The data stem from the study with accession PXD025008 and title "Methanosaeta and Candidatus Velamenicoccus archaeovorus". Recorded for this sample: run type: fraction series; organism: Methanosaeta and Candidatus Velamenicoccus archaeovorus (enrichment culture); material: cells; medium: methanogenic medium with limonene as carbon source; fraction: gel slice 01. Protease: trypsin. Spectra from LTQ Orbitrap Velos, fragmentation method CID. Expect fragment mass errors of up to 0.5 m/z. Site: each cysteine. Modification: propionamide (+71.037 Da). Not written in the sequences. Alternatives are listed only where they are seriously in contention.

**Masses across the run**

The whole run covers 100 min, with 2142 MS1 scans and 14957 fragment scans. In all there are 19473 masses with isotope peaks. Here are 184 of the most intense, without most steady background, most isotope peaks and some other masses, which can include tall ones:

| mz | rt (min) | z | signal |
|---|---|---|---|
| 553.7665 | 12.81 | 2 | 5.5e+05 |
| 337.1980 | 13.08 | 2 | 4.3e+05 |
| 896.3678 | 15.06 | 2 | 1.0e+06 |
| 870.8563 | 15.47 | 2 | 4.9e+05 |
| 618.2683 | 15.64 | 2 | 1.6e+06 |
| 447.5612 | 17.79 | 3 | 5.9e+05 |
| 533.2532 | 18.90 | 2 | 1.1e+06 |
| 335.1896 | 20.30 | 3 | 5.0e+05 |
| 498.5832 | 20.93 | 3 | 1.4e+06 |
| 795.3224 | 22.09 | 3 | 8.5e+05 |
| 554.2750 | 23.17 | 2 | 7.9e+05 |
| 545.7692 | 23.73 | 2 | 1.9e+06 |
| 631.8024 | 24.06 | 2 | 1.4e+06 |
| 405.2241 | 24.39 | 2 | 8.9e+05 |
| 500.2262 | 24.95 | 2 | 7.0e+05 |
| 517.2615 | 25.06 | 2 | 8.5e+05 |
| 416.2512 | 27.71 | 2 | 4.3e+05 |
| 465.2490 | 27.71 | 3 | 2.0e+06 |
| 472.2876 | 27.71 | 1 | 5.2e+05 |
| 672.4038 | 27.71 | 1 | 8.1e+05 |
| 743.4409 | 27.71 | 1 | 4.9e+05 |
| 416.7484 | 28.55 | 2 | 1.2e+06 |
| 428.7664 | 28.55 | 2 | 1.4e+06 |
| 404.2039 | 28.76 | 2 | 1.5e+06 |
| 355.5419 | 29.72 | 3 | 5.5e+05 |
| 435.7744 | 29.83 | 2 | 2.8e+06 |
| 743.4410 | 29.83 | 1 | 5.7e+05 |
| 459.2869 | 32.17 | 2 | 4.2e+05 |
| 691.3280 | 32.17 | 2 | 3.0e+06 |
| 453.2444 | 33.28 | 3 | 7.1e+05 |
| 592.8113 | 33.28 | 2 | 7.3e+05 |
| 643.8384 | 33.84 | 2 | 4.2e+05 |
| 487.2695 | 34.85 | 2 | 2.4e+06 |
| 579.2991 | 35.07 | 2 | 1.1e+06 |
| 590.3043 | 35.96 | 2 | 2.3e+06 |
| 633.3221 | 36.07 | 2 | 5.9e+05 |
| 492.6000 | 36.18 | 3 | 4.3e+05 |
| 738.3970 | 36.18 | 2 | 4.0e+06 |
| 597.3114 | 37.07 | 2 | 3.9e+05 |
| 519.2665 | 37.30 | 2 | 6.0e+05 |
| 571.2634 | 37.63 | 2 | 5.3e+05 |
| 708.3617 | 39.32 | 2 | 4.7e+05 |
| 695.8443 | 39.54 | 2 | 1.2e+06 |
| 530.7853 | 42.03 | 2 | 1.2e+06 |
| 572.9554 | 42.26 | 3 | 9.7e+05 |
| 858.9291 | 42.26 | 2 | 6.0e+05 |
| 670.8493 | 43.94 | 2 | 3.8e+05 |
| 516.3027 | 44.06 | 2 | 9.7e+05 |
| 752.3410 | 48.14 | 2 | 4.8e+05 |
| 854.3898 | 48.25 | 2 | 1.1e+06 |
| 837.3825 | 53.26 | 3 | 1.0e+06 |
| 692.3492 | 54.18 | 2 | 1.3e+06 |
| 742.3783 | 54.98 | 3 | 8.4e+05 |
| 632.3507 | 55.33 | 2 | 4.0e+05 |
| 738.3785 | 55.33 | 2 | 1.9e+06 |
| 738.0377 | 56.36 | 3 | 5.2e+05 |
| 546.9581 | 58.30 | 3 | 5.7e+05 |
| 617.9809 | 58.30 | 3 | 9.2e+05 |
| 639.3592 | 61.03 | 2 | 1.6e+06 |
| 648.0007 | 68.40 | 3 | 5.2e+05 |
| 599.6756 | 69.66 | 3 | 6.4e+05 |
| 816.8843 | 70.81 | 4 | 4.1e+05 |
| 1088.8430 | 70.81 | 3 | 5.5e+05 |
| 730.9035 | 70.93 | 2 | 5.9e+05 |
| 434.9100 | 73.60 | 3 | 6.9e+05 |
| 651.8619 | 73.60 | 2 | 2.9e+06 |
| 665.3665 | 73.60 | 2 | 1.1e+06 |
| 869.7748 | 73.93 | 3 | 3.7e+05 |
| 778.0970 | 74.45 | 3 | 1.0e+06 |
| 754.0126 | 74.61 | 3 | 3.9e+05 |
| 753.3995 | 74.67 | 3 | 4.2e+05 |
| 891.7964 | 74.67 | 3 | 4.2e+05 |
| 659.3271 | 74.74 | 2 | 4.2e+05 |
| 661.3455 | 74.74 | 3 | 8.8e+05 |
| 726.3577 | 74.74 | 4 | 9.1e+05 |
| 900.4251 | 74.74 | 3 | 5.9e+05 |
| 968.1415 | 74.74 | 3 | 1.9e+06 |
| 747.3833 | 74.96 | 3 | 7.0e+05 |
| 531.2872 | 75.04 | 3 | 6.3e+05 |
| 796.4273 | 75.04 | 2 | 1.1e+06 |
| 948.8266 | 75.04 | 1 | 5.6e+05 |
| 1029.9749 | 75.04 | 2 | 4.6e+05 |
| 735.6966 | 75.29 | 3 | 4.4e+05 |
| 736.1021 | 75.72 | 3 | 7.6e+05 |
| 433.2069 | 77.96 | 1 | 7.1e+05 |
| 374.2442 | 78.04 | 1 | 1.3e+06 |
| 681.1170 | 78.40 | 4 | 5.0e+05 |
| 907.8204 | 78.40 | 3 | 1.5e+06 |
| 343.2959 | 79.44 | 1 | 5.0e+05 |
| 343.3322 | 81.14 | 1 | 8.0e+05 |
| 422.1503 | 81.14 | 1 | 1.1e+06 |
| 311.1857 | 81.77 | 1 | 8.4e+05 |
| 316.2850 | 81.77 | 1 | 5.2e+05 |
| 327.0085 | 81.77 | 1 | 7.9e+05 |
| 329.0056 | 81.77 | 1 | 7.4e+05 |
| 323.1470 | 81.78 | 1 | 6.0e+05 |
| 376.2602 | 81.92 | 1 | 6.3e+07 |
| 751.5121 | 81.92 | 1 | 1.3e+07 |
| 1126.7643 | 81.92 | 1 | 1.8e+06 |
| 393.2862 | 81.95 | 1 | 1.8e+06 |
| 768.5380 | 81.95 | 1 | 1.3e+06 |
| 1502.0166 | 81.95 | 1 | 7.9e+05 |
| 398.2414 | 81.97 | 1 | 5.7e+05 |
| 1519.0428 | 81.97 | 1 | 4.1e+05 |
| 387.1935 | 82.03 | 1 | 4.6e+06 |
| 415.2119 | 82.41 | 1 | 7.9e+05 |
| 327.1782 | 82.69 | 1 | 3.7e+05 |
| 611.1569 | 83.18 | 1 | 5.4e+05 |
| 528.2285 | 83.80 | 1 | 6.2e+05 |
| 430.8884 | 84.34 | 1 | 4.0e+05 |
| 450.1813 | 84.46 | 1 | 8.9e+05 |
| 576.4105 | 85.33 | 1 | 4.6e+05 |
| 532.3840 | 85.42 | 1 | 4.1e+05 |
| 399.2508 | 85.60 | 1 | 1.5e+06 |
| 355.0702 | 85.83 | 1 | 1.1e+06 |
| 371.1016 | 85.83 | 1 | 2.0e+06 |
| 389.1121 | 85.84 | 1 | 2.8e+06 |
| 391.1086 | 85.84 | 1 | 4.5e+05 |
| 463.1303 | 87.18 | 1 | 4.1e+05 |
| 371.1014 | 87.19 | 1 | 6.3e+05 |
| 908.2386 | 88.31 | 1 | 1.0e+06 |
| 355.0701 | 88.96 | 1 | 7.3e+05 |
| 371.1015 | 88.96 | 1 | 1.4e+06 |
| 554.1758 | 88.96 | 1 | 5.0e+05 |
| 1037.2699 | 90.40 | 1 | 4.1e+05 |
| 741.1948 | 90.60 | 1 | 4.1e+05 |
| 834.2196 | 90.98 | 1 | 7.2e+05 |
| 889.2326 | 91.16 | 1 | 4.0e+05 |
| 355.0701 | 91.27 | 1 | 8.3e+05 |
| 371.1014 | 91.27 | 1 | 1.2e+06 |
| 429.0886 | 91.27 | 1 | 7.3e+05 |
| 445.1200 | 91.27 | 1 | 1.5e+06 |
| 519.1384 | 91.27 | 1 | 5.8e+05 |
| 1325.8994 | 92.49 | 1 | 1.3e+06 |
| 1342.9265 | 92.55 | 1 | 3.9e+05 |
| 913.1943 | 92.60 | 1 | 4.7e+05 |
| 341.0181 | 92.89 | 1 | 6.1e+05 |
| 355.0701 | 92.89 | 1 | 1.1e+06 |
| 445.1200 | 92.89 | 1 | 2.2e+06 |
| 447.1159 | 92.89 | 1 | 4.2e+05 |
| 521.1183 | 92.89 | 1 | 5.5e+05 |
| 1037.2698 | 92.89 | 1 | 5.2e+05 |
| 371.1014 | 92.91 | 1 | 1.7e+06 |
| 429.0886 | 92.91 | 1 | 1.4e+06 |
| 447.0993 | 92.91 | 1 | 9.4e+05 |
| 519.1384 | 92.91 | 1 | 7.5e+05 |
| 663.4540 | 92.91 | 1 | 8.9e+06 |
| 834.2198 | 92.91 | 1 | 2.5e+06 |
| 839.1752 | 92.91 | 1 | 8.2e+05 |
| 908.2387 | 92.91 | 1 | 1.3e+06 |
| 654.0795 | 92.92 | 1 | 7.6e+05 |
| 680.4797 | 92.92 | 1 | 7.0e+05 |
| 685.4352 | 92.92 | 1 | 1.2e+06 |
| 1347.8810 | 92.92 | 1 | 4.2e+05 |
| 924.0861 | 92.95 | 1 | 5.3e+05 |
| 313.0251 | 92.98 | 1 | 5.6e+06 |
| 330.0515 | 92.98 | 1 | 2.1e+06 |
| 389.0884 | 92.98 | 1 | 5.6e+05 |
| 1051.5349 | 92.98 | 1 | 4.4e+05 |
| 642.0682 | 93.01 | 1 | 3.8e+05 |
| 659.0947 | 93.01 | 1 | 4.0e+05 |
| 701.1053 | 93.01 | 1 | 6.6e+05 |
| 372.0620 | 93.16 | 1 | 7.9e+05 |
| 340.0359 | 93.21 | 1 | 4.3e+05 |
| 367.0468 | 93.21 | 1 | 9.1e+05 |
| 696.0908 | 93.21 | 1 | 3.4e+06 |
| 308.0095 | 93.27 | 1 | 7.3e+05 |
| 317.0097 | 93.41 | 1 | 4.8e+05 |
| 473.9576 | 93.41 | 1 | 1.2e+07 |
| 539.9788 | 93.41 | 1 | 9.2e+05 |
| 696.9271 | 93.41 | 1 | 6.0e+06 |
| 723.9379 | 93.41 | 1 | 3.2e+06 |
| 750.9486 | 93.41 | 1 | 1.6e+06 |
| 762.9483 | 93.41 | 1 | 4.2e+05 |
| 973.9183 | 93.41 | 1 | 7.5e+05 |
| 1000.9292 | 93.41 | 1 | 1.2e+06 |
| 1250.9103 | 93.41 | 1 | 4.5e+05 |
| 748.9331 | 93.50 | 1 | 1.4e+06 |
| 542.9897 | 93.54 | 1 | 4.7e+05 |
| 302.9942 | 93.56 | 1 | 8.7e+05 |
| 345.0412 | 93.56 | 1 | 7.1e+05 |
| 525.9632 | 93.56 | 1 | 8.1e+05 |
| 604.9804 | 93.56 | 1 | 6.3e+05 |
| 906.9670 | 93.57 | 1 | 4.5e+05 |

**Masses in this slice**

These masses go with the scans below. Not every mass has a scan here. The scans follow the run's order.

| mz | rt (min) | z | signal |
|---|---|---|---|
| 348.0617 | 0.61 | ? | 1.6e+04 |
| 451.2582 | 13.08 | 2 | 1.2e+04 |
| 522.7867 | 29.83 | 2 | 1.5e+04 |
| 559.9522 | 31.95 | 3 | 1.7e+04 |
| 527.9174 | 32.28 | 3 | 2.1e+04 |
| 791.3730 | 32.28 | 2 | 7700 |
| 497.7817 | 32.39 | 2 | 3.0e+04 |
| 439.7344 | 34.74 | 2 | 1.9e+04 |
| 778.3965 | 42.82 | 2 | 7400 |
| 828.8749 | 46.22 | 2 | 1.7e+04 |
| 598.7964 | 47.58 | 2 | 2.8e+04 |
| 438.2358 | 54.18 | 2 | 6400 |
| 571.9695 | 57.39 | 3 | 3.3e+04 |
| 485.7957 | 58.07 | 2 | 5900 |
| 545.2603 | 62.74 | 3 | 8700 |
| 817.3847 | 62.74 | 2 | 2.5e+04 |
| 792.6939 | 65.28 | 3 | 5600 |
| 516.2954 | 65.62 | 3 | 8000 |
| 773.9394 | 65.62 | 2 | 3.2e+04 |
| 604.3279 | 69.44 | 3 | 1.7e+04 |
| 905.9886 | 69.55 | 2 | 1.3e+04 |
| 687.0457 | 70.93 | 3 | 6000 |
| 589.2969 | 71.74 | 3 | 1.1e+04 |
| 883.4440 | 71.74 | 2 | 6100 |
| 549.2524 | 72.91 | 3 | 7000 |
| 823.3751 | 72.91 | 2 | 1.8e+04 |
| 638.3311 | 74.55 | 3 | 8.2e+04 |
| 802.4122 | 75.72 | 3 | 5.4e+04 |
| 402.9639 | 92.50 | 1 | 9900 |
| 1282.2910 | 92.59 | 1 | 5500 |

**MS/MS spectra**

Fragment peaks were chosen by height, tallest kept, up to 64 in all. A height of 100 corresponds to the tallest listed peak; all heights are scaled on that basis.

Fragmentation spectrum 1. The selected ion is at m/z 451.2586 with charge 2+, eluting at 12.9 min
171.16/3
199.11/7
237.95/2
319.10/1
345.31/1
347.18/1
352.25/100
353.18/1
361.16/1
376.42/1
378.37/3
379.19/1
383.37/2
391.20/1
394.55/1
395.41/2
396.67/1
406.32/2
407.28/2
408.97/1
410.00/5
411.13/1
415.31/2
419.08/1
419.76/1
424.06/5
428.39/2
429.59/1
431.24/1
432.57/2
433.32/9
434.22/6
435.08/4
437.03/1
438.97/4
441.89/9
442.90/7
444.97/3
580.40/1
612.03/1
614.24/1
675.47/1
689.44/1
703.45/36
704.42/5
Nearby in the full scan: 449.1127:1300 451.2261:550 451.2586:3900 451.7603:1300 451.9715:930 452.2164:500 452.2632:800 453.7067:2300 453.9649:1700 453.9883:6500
First choice: VVPVTSGSR (prob. 40%)
Marked peaks: {"352.25": "y7^2+", "703.45": "y7", "441.89": "prec-18^2+", "199.11": "b2", "704.42": "y7 M+1", "171.16": "a2"}

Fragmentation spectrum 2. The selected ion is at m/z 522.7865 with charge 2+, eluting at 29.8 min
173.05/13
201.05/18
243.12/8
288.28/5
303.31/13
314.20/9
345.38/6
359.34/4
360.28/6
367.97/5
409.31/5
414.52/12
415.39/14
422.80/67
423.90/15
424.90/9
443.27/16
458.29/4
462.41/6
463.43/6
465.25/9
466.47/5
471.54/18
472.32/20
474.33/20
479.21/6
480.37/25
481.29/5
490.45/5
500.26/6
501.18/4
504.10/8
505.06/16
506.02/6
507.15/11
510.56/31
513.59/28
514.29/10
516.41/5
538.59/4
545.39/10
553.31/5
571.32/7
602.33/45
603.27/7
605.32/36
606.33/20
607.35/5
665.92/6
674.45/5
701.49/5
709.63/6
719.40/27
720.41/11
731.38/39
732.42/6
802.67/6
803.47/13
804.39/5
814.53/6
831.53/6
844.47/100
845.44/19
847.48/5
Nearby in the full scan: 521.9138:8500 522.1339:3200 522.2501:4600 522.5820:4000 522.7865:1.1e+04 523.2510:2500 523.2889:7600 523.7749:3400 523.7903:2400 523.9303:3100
First choice: TVIEGAGELR (prob. 99%)
Marked peaks: {"844.47": "y8", "422.80": "y8^2+", "602.33": "y6", "731.38": "y7", "474.33": "y4", "472.32": "y9^2+ or a5", "845.44": "y8 M+1", "201.05": "b2", "443.27": "b4", "173.05": "a2", "545.39": "y5", "314.20": "b3", "571.32": "b6", "603.27": "y6 M+1", "732.42": "y7 M+1", "500.26": "b5", "288.28": "y2", "553.31": "b6-18"}

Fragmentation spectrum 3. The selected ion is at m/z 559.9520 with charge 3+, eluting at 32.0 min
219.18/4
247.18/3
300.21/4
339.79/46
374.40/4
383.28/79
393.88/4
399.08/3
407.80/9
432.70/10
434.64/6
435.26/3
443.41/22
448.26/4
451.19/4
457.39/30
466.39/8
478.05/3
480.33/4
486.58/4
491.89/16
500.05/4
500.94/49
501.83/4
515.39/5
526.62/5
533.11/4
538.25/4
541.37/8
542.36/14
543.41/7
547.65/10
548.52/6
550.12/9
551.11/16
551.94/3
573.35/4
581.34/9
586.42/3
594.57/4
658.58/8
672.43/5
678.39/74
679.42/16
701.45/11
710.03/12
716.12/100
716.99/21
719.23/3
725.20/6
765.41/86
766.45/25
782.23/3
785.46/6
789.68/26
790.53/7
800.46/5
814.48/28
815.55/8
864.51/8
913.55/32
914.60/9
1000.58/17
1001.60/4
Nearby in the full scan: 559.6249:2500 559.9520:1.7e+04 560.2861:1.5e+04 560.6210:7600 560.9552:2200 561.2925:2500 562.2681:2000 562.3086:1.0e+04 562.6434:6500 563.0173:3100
First choice: LKGSEADLVSPDYQR (prob. 99%)
Marked peaks: {"765.41": "y6", "383.28": "y6^2+", "678.39": "y5", "500.94": "b10^2+", "339.79": "y5^2+", "913.55": "b9", "457.39": "b9^2+", "814.48": "b8", "766.45": "y6 M+1", "1000.58": "b10", "491.89": "b10-18^2+", "679.42": "y5 M+1", "710.03": "y13-18^2+", "701.45": "b7", "432.70": "y7^2+", "581.34": "y4", "914.60": "b9 M+1", "407.80": "b8^2+", "864.51": "y7", "466.39": "y3", "815.55": "b8 M+1", "515.39": "b5", "1001.60": "b10 M+1", "586.42": "b6"}

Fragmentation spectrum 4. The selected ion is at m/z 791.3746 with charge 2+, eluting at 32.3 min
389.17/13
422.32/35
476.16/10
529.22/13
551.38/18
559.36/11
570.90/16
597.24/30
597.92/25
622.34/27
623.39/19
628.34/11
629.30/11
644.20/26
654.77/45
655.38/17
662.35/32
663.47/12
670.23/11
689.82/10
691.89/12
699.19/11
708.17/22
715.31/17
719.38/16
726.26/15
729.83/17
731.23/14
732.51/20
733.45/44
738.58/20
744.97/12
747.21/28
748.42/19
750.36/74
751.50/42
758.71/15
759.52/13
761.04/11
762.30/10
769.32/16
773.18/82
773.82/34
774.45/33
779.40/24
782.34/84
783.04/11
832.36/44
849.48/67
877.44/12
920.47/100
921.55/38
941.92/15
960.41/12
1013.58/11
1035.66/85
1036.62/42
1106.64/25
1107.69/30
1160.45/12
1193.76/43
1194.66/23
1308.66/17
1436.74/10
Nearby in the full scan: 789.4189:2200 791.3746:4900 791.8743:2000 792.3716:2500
First choice: SGEDSADAVQAEFKK (prob. 99%)
Marked peaks: {"920.47": "y8", "1035.66": "y9", "782.34": "prec-18^2+", "750.36": "y6", "849.48": "y7", "654.77": "y12^2+", "832.36": "b9", "733.45": "b8", "1193.76": "y11", "1036.62": "y9 M+1", "751.50": "y6 M+1", "921.55": "y8 M+1", "422.32": "y3", "662.35": "b7", "597.24": "y11^2+", "622.34": "y5", "644.20": "b7-18", "1106.64": "y10", "1194.66": "y11 M+1", "732.51": "y6-18", "551.38": "y4", "1308.66": "y12", "715.31": "b8-18", "719.38": "y13^2+", "529.22": "b6-18", "389.17": "b4", "960.41": "b10", "663.47": "b7 M+1", "1160.45": "b12", "1013.58": "b11-18", "476.16": "b5"}

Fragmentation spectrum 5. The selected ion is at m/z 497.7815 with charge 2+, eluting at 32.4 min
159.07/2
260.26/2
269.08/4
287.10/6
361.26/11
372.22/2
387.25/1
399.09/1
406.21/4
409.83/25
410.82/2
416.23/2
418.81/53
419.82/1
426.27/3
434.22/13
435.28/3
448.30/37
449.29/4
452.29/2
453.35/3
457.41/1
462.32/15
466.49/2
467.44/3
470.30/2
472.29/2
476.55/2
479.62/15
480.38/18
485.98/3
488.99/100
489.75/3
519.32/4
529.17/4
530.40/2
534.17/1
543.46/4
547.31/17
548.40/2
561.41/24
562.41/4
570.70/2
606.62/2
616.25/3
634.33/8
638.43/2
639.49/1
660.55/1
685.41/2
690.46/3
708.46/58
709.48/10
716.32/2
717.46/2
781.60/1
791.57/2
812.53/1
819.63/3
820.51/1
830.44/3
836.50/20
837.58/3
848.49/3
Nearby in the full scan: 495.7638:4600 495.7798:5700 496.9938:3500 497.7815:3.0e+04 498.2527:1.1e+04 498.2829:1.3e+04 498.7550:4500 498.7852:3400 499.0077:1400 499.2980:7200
First choice: not identified

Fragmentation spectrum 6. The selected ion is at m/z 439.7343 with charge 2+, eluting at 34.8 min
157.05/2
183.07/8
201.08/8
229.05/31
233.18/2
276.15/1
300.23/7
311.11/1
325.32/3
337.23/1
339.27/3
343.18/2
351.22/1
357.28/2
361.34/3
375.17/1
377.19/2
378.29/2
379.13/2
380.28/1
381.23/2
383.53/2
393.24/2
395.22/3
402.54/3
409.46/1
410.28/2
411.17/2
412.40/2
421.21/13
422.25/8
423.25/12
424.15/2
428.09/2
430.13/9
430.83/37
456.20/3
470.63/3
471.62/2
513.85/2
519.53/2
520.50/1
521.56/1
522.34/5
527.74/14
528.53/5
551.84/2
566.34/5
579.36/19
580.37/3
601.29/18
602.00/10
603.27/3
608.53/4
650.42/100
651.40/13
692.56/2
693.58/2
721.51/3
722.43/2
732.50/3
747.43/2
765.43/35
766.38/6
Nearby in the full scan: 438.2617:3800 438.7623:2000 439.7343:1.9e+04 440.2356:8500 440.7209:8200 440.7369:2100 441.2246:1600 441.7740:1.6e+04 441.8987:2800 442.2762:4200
First choice: IDAGVFEK (prob. 99%)
Marked peaks: {"650.42": "y6", "430.83": "prec-18^2+", "765.43": "y7", "229.05": "b2", "579.36": "y5", "651.40": "y6 M+1", "423.25": "y3", "201.08": "a2", "300.23": "b3", "766.38": "y7 M+1", "522.34": "y4", "339.27": "b4-18", "456.20": "b5", "732.50": "b7", "580.37": "y5 M+1", "603.27": "b6", "424.15": "y3 M+1"}

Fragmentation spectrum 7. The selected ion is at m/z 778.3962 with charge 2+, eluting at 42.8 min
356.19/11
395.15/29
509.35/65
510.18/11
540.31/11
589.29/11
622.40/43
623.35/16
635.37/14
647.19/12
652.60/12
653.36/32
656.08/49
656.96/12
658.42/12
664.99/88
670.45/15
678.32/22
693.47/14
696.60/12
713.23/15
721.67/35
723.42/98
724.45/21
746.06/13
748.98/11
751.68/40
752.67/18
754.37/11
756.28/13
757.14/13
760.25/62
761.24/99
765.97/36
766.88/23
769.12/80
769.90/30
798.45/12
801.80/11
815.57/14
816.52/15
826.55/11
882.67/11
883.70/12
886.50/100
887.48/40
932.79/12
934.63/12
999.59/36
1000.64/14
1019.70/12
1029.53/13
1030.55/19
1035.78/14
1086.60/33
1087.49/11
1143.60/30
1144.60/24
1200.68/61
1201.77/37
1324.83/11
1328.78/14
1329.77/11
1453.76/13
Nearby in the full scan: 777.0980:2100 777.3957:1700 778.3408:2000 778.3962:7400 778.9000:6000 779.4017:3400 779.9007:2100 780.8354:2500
First choice: INQGGSLYTLNYGR (prob. 99%)
Marked peaks: {"886.50": "y7", "723.42": "y6", "664.99": "y12^2+", "769.12": "prec-18^2+", "509.35": "y4", "1200.68": "y11", "622.40": "y5", "887.48": "y7 M+1", "1201.77": "y11 M+1", "999.59": "y8", "1086.60": "y9", "653.36": "b7-17", "1143.60": "y10", "395.15": "y3 or b4-18", "724.45": "y6 M+1", "1030.55": "b10-17", "623.35": "y5 M+1", "670.45": "b7", "816.52": "b8-17", "1328.78": "y12", "1000.64": "y8 M+1", "1029.53": "b10-18", "934.63": "b9", "1087.49": "y9 M+1", "1329.77": "y12 M+1", "510.18": "y4 M+1", "1324.83": "b12", "356.19": "b3", "540.31": "b6-17"}

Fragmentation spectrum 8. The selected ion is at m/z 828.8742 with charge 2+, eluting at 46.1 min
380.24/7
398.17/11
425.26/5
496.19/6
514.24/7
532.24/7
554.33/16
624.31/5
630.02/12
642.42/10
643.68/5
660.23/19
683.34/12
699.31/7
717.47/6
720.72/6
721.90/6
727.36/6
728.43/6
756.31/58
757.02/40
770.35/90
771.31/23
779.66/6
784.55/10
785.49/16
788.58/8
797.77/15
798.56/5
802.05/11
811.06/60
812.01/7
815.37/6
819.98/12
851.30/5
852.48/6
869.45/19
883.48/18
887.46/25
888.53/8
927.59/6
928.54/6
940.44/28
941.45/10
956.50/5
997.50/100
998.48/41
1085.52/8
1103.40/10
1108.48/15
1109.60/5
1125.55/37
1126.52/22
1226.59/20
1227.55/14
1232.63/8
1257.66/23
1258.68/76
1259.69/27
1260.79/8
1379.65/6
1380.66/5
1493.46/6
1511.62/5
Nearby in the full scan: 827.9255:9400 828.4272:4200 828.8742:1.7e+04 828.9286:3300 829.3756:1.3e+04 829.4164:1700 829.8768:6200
First choice: VDDTTQGGISEEFMK (prob. 99%)
Marked peaks: {"997.50": "y9", "770.35": "y6", "756.31": "b8-18", "998.48": "y9 M+1", "1125.55": "y10", "940.44": "y8", "887.46": "b9", "771.31": "y6 M+1", "1126.52": "y10 M+1", "1226.59": "y11", "660.23": "b6", "869.45": "b9-18", "883.48": "y7", "554.33": "y4", "1108.48": "y10-17", "1227.55": "y11 M+1", "819.98": "prec-18^2+", "683.34": "y5", "1103.40": "b11", "941.45": "y8 M+1", "642.42": "b6-18", "1232.63": "b12", "888.53": "b9 M+1", "1085.52": "b11-18", "532.24": "b5", "514.24": "b5-18", "699.31": "b7-18", "1379.65": "b13", "717.47": "b7", "1380.66": "b13 M+1", "956.50": "b10-18", "425.26": "y3", "1109.60": "y10-17 M+1"}

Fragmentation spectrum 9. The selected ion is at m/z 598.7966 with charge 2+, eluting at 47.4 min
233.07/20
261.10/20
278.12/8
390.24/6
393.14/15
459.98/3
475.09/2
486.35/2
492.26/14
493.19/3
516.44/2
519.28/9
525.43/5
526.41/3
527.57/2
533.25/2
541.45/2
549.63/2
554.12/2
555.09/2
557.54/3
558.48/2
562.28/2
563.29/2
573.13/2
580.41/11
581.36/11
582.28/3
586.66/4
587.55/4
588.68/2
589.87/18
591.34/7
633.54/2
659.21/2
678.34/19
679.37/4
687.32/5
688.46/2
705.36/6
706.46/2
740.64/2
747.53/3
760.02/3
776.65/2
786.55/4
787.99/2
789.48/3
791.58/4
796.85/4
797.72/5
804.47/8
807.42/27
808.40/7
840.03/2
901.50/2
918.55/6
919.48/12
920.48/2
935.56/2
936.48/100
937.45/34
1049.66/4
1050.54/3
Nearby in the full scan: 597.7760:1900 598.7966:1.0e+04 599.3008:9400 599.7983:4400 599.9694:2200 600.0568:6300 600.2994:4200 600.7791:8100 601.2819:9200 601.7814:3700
First choice: FLEESVVDMK (prob. 99%)
Marked peaks: {"936.48": "y8", "937.45": "y8 M+1", "807.42": "y7", "261.10": "b2 or y2-17", "233.07": "a2", "678.34": "y6", "589.87": "prec-18^2+", "393.14": "y3", "492.26": "y4", "919.48": "b8", "519.28": "b4", "278.12": "y2", "804.47": "b7", "808.40": "y7 M+1", "591.34": "y5", "390.24": "b3", "705.36": "b6", "525.43": "y9^2+", "687.32": "b6-18", "786.55": "b7-18", "1049.66": "y9", "679.37": "y6 M+1", "789.48": "y7-18", "493.19": "y4 M+1", "1050.54": "b9", "920.48": "b8 M+1", "901.50": "b8-18", "706.46": "b6 M+1", "688.46": "b6-18 M+1"}

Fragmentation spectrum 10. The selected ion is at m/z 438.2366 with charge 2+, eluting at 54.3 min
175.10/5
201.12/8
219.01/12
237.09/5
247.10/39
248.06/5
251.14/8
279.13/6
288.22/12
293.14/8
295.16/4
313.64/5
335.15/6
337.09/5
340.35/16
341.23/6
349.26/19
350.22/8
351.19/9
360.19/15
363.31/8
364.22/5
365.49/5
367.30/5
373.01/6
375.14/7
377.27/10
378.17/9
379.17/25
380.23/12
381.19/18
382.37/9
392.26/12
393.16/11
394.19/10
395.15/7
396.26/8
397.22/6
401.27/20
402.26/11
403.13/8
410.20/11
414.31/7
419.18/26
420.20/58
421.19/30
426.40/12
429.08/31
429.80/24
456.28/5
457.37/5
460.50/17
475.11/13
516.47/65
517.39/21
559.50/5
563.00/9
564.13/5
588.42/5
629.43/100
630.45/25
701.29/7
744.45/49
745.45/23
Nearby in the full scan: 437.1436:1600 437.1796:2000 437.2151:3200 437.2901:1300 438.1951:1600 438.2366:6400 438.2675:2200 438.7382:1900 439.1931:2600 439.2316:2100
First choice: MDLDILR (prob. 99%)
Marked peaks: {"629.43": "y5", "516.47": "y4", "744.45": "y6", "247.10": "b2", "429.08": "prec-18^2+", "630.45": "y5 M+1", "745.45": "y6 M+1", "517.39": "y4 M+1", "401.27": "y3", "360.19": "b3", "475.11": "b4", "219.01": "a2", "288.22": "y2", "701.29": "b6", "175.10": "y1", "588.42": "b5"}

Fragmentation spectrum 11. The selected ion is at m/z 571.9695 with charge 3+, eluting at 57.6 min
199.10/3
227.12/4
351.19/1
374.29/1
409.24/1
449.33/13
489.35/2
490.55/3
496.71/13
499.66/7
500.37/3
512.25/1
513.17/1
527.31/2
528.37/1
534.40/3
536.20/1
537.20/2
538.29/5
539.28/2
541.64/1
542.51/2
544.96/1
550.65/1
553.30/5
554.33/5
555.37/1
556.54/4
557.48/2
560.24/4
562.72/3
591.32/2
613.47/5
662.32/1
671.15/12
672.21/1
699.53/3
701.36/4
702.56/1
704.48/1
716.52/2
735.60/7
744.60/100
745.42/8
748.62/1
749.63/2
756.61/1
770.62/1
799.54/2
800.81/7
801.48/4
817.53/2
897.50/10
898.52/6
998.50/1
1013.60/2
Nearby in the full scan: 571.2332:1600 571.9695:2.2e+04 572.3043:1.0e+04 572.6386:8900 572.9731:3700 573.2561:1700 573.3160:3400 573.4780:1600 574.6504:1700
First choice: ILFDNLTPVYPHER (prob. 99%)
Marked peaks: {"744.60": "y12^2+", "449.33": "y7^2+", "496.71": "y12^3+", "671.15": "y11^2+", "897.50": "y7", "800.81": "y13^2+", "499.66": "y8^2+", "898.52": "y7 M+1", "613.47": "y10^2+", "538.29": "y4", "227.12": "b2", "556.54": "y9^2+", "701.36": "y5", "1013.60": "b9", "539.28": "y4 M+1", "702.56": "y5 M+1", "998.50": "y8"}

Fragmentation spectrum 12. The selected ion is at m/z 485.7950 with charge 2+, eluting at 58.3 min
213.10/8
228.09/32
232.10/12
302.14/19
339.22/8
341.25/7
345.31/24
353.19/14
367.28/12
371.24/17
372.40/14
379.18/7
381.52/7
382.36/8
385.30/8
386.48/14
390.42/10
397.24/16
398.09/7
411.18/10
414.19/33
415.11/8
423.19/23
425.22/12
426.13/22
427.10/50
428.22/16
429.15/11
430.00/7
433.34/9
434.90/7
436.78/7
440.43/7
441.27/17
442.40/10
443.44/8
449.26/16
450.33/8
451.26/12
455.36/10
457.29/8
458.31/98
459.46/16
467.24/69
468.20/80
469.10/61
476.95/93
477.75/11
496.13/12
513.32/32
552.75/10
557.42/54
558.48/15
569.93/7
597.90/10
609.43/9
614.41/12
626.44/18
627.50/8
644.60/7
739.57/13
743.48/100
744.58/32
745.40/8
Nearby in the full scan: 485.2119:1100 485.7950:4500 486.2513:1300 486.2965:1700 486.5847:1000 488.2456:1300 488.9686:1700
First choice: INWVILGR (prob. 99%)
Marked peaks: {"743.48": "y6", "458.31": "y4", "476.95": "prec-18^2+", "557.42": "y5", "414.19": "b3", "513.32": "b4", "228.09": "b2", "744.58": "y6 M+1", "345.31": "y3", "626.44": "b5", "441.27": "y4-17", "459.46": "y4 M+1", "397.24": "b3-17", "558.48": "y5 M+1", "739.57": "b6", "232.10": "y2", "415.11": "b3 M+1", "627.50": "b5 M+1"}

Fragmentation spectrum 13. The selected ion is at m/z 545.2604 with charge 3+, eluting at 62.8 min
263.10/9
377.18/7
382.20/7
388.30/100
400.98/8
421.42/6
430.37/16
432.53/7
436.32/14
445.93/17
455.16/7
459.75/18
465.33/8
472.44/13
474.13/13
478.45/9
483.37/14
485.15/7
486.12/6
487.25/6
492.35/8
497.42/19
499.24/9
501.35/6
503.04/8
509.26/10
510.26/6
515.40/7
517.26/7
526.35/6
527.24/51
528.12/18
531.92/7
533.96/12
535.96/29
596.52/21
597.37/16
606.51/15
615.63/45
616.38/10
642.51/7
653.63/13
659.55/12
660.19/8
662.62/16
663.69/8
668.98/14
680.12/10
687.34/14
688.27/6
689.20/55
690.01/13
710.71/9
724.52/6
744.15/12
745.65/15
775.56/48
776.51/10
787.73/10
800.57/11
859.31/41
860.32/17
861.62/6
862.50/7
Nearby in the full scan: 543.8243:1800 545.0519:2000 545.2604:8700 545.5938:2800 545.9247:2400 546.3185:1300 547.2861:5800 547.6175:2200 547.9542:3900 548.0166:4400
First choice: YFATNFDPEINFR (prob. 98%)
Marked peaks: {"388.30": "y6^2+", "775.56": "y6", "859.31": "b7", "445.93": "y7^2+", "860.32": "b7 M+1", "430.37": "b7^2+", "662.62": "y11^2+", "436.32": "y3", "483.37": "b4", "776.51": "y6 M+1", "465.33": "b4-18", "382.20": "b3"}

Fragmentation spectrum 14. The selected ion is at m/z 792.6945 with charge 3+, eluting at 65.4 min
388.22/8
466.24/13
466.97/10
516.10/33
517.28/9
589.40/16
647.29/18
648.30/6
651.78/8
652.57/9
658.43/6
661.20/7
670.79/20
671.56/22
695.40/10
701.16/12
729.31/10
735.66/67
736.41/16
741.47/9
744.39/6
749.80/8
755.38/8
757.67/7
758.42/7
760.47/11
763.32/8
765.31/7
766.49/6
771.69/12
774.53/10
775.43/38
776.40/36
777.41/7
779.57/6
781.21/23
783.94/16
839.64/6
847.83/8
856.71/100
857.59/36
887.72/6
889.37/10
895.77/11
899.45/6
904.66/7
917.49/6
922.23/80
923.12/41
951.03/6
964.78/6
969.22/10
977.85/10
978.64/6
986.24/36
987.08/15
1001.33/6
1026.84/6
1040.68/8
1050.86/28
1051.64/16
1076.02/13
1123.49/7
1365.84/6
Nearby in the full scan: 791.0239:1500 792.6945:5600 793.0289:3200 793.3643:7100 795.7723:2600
First choice: EFEQMEIEYFVRPEESDAK (prob. 99%)
Marked peaks: {"856.71": "y14^2+", "922.23": "y15^2+", "735.66": "y12^2+", "775.43": "y7", "986.24": "y16^2+", "516.10": "y9^2+", "1050.86": "y17^2+", "670.79": "y11^2+", "647.29": "b5-18", "589.40": "y10^2+", "466.24": "y8^2+", "889.37": "b7-18", "749.80": "y18^3+", "661.20": "y6-17", "758.42": "y7-17"}

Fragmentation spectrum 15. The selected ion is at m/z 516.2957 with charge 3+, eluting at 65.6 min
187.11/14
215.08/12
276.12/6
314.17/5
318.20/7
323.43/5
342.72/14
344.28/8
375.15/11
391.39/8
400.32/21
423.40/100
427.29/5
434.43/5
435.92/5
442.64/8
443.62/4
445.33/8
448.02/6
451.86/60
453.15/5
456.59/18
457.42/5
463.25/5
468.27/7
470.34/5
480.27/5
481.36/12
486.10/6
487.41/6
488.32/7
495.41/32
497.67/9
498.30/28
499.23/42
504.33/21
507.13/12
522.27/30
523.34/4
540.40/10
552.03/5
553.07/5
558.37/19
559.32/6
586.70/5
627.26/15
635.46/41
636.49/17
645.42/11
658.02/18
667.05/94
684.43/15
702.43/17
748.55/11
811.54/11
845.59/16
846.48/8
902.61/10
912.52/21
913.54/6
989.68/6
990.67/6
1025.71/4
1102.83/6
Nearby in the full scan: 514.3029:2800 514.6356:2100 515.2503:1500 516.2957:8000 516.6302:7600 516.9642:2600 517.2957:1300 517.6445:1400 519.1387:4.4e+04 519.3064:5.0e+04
First choice: TITEISGPLIFVEK (prob. 99%)
Marked peaks: {"423.40": "y7^2+", "667.05": "y12^2+", "451.86": "y8^2+", "635.46": "y5", "495.41": "y9^2+", "522.27": "y4", "400.32": "b8^2+", "912.52": "b9", "504.33": "y4-18 or b10-18^2+", "558.37": "b5", "658.02": "y12-18^2+", "702.43": "b7", "845.59": "y7", "684.43": "b7-18", "342.72": "b7-18^2+", "187.11": "a2", "215.08": "b2", "645.42": "b6", "375.15": "y3 or y6^2+", "748.55": "y6", "540.40": "b5-18", "902.61": "y8", "445.33": "b4", "846.48": "y7 M+1", "391.39": "b8-18^2+", "318.20": "y5^2+", "913.54": "b9 M+1", "559.32": "b5 M+1", "276.12": "y2", "1102.83": "y10", "989.68": "y9", "552.03": "y10^2+", "427.29": "b4-18", "523.34": "y4 M+1", "1025.71": "b10"}

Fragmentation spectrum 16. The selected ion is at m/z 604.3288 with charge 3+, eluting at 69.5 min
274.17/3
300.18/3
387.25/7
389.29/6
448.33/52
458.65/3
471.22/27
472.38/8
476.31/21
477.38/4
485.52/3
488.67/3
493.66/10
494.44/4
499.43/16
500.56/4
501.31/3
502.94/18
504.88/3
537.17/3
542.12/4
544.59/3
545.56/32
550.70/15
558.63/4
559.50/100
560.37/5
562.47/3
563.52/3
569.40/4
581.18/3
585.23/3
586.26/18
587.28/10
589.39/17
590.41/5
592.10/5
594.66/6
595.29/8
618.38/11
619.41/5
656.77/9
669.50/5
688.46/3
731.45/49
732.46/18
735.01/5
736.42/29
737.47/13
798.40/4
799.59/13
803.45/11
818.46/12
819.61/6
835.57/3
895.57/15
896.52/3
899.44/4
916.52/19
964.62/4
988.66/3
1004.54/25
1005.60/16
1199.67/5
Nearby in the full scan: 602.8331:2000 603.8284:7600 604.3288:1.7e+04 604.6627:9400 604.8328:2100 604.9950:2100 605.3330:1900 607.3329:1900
First choice: NVEFVVDIPEGLPQVR (prob. 99%)
Marked peaks: {"448.33": "y8^2+", "916.52": "b8", "589.39": "b5", "499.43": "y4", "895.57": "y8", "799.59": "y14^2+", "803.45": "b7", "656.77": "b12^2+", "1199.67": "b11", "735.01": "y13^2+", "669.50": "y6", "590.41": "b5 M+1", "500.56": "y4 M+1", "274.17": "y2", "688.46": "b6", "562.47": "y10^2+", "896.52": "y8 M+1", "504.88": "y9^2+"}

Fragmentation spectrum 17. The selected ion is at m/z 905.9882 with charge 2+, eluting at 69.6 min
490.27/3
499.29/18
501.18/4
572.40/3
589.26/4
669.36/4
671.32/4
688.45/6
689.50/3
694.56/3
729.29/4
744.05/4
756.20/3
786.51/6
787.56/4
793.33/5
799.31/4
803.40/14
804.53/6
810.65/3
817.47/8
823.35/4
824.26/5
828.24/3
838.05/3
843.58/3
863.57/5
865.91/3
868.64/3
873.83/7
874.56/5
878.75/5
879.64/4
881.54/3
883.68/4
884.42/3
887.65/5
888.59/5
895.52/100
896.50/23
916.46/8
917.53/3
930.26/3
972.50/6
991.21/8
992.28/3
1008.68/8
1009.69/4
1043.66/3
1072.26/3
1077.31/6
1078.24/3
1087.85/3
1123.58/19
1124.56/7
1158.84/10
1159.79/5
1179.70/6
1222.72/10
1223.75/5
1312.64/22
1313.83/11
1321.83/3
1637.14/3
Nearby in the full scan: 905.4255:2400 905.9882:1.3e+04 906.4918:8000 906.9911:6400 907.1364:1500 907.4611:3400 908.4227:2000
Same neutral mass as scan 16, at another charge and at about the same time. Shared peaks include scan 16's b5, b6, b7, b8, y4, y6 and y8.
First choice: NVEFVVDIPEGLPQVR (prob. 99%)
Marked peaks: {"895.52": "y8", "896.50": "y8 M+1", "1312.64": "b12", "1123.58": "y10", "499.29": "y4", "803.40": "b7", "1313.83": "b12 M+1", "1222.72": "y11", "916.46": "b8", "1008.68": "y9", "804.53": "b7 M+1", "786.51": "b7-17", "688.45": "b6", "1223.75": "y11 M+1", "589.26": "b5", "669.36": "y6", "787.56": "b7-17 M+1", "671.32": "b6-17", "1009.69": "y9 M+1", "572.40": "b5-17", "1321.83": "y12", "917.53": "b8 M+1", "490.27": "b4"}

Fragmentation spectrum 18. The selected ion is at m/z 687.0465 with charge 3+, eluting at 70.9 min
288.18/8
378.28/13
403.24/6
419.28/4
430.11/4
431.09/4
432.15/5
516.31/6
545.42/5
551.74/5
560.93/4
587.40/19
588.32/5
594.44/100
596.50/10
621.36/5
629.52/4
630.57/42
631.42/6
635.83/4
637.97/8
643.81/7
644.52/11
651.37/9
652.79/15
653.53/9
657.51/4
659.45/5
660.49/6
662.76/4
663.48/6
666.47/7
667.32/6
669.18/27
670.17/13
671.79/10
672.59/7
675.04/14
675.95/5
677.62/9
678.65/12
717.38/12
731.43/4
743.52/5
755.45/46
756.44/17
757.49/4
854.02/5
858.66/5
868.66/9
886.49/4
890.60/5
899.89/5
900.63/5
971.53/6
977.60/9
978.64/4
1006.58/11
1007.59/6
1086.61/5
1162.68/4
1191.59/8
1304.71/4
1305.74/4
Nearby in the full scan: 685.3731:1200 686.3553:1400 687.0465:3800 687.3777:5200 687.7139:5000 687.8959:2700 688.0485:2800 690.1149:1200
First choice: IETM[Oxidation]IITSNTAIPLWAIR (prob. 90%)
Marked peaks: {"755.45": "y6", "587.40": "b11-18^2+", "756.44": "y6 M+1", "652.79": "b12^2+", "378.28": "y6^2+", "717.38": "b6", "671.79": "y12^2+", "596.50": "b11^2+", "868.66": "y7", "288.18": "y2", "1191.59": "b11", "643.81": "b12-18^2+", "858.66": "y15^2+", "545.42": "y4", "621.36": "y11^2+", "551.74": "b10-18^2+", "560.93": "b10^2+", "886.49": "b16^2+", "1305.74": "b12 M+1", "1304.71": "b12"}

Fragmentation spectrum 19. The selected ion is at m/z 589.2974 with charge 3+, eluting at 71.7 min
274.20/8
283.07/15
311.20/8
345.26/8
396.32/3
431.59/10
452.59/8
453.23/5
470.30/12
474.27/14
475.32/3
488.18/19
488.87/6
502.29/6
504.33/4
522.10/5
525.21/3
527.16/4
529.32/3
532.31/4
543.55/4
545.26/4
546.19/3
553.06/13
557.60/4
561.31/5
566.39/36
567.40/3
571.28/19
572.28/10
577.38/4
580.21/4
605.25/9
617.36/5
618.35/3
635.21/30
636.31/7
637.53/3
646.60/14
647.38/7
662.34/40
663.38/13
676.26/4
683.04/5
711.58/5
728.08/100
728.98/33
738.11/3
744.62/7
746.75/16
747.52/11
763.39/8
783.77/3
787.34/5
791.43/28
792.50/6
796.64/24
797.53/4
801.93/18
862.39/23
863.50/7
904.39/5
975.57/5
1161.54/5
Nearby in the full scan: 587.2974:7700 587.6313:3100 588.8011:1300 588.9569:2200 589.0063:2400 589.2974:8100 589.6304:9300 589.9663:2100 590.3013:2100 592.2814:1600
First choice: YDATAIQVLEGMEAVR (prob. 99%)
Marked peaks: {"662.34": "y6", "566.39": "y10^2+", "635.21": "b6", "791.43": "y7", "796.64": "b15^2+", "862.39": "b8", "488.18": "b9^2+", "801.93": "y15^2+", "746.75": "b14^2+", "474.27": "y4", "553.06": "b10^2+", "663.38": "y6 M+1", "431.59": "b8^2+", "605.25": "y5", "452.59": "y8^2+", "274.20": "y2", "345.26": "y3", "763.39": "b7", "744.62": "y14^2+", "636.31": "b6 M+1", "863.50": "b8 M+1", "502.29": "y9^2+", "792.50": "y7 M+1", "904.39": "y8", "975.57": "b9", "617.36": "b6-18", "787.34": "b15-18^2+", "1161.54": "b11", "396.32": "y7^2+", "475.32": "y4 M+1"}

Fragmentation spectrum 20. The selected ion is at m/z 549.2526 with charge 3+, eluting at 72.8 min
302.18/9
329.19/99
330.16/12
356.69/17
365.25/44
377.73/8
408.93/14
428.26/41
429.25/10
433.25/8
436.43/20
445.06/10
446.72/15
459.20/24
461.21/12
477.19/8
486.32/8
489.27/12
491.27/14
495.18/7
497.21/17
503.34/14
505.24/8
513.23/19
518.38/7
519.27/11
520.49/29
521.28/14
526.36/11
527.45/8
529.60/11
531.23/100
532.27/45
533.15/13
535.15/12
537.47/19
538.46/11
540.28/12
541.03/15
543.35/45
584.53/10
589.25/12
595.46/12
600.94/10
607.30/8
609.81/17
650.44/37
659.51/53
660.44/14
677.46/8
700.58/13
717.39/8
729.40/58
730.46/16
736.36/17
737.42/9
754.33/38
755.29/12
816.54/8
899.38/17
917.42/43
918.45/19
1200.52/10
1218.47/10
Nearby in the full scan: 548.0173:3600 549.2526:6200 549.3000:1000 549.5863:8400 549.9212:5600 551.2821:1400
First choice: EYWQFYWDVPGR (prob. 99%)
Marked peaks: {"329.19": "y3", "729.40": "y6", "659.51": "b9^2+", "543.35": "y5", "365.25": "y6^2+", "917.42": "b6", "428.26": "y4", "754.33": "b5", "650.44": "b9-18^2+", "520.49": "y8^2+", "459.20": "b6^2+", "918.45": "b6 M+1", "609.81": "b8^2+", "736.36": "b5-18 or b11^2+", "899.38": "b6-18", "730.46": "y6 M+1", "446.72": "y7^2+", "589.25": "b4-18", "755.29": "b5 M+1", "461.21": "b3-18", "1218.47": "b8", "600.94": "b8-18^2+", "429.25": "y4 M+1", "1200.52": "b8-18", "584.53": "y9^2+", "607.30": "b4", "677.46": "y10^2+", "377.73": "b5^2+"}

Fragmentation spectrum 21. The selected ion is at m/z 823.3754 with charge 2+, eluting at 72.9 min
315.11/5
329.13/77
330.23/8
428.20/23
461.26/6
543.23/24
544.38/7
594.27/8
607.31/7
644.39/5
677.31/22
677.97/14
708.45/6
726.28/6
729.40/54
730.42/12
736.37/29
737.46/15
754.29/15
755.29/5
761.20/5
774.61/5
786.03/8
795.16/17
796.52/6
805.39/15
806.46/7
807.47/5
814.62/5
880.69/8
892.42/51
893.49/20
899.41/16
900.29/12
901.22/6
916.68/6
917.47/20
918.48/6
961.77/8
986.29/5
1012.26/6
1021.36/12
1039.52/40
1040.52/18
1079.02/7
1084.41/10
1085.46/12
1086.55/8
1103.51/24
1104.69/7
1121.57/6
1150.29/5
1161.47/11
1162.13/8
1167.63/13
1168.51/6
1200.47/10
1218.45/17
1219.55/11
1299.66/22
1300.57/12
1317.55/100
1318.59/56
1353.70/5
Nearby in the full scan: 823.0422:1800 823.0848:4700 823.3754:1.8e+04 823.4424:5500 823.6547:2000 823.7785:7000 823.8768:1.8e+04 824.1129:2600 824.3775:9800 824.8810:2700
Same neutral mass as scan 20, at another charge and at about the same time. The peaks in common include that scan's b5, b6, b8, y3, y4, y5, y6 and y10^2+.
First choice: EYWQFYWDVPGR (prob. 99%)
Marked peaks: {"1317.55": "b9", "329.13": "y3", "1318.59": "b9 M+1", "729.40": "y6", "892.42": "y7", "1039.52": "y8", "736.37": "b5-18", "543.23": "y5", "1103.51": "b7", "428.20": "y4", "677.31": "y10^2+", "917.47": "b6", "893.49": "y7 M+1", "1040.52": "y8 M+1", "1218.45": "b8", "899.41": "b6-18", "737.46": "b5-18 M+1", "754.29": "b5", "1167.63": "y9", "730.42": "y6 M+1", "900.29": "b6-18 M+1", "1085.46": "b7-18", "1219.55": "b8 M+1", "1200.47": "b8-18", "1086.55": "b7-18 M+1", "607.31": "b4", "1104.69": "b7 M+1", "544.38": "y5 M+1", "918.48": "b6 M+1", "1168.51": "y9 M+1", "726.28": "a5", "461.26": "b3-18", "755.29": "b5 M+1", "1353.70": "y10"}

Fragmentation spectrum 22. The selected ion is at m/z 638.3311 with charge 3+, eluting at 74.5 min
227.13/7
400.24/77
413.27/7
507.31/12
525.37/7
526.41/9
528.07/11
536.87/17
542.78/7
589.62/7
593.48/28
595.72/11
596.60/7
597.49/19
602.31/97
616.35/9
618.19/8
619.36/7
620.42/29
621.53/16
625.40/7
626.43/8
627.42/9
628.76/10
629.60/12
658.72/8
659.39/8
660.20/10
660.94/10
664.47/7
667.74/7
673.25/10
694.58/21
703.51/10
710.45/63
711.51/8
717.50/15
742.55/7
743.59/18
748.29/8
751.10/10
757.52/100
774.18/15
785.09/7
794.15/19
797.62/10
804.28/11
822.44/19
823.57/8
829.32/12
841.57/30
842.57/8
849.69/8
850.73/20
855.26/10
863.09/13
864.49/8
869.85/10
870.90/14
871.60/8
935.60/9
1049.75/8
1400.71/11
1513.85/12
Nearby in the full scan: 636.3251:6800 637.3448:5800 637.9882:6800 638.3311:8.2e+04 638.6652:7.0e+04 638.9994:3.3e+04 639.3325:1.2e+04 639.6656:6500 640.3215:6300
First choice: IADLIALMGDASDNIPGAR (prob. 99%)
Marked peaks: {"757.52": "b15^2+", "602.31": "y12^2+", "400.24": "y4", "710.45": "b7", "841.57": "b8", "593.48": "y12-18^2+", "694.58": "y14^2+", "597.49": "b6", "536.87": "y11^2+", "507.31": "b10^2+", "1513.85": "b15", "829.32": "y8", "1400.71": "b14", "869.85": "b18^2+", "751.10": "y15^2+", "627.42": "y6", "526.41": "b5", "658.72": "y13^2+", "842.57": "b8 M+1", "748.29": "b15-18^2+", "711.51": "b7 M+1", "413.27": "b4", "542.78": "b11^2+"}

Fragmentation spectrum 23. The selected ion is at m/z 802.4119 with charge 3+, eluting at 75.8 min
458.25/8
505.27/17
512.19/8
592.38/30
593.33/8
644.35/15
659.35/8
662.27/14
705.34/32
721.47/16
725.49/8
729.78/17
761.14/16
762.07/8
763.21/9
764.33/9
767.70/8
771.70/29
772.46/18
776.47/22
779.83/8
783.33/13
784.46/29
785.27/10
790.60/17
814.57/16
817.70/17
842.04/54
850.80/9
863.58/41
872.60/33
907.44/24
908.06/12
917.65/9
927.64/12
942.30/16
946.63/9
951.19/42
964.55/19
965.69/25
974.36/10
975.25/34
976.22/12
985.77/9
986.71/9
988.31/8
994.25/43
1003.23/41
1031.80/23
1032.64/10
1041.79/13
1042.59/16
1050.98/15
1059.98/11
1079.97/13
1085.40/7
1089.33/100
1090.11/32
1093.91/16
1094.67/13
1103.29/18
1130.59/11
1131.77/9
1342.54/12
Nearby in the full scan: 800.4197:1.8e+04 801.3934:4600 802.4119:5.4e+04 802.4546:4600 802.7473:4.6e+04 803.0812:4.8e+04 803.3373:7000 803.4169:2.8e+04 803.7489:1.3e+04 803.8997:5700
First choice: SISLGGFGPFYTDVTSALSSLGTK (prob. 99%)
Marked peaks: {"842.04": "b17-18^2+", "994.25": "b20^2+ or y20-18^2+", "951.19": "b19^2+", "863.58": "y9", "1003.23": "y20^2+", "872.60": "y17^2+", "705.34": "y7", "592.38": "y6", "907.44": "b18^2+", "776.47": "y8", "964.55": "y10", "1103.29": "y22^2+", "505.27": "y5", "721.47": "b14^2+", "644.35": "b7-18", "662.27": "b7", "974.36": "y19^2+", "593.33": "y6 M+1", "458.25": "b5"}

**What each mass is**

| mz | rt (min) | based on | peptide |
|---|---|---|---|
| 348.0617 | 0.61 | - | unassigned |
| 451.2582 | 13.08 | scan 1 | VVPVTSGSR (only a guess) |
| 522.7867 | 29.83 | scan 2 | TVIEGAGELR |
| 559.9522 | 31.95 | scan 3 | LKGSEADLVSPDYQR |
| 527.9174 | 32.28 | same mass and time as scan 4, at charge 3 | SGEDSADAVQAEFKK |
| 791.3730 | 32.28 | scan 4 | SGEDSADAVQAEFKK |
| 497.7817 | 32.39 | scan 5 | unassigned |
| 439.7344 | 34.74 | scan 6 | IDAGVFEK |
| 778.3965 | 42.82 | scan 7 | INQGGSLYTLNYGR |
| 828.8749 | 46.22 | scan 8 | VDDTTQGGISEEFMK |
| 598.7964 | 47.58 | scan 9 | FLEESVVDMK |
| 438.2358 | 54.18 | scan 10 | MDLDILR |
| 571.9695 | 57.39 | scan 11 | ILFDNLTPVYPHER |
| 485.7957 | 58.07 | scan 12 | INWVILGR |
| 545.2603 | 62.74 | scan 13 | YFATNFDPEINFR |
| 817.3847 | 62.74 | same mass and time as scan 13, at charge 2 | YFATNFDPEINFR |
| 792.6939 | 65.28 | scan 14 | EFEQMEIEYFVRPEESDAK |
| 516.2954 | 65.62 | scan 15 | TITEISGPLIFVEK |
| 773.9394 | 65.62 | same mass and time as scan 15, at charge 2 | TITEISGPLIFVEK |
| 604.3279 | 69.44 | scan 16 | NVEFVVDIPEGLPQVR |
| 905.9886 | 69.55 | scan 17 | NVEFVVDIPEGLPQVR |
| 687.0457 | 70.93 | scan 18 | IETM[Oxidation]IITSNTAIPLWAIR |
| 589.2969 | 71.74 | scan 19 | YDATAIQVLEGMEAVR |
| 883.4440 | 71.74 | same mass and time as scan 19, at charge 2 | YDATAIQVLEGMEAVR |
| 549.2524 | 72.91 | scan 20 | EYWQFYWDVPGR |
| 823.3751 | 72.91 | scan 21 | EYWQFYWDVPGR |
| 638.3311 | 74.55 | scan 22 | IADLIALMGDASDNIPGAR |
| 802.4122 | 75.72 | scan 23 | SISLGGFGPFYTDVTSALSSLGTK |
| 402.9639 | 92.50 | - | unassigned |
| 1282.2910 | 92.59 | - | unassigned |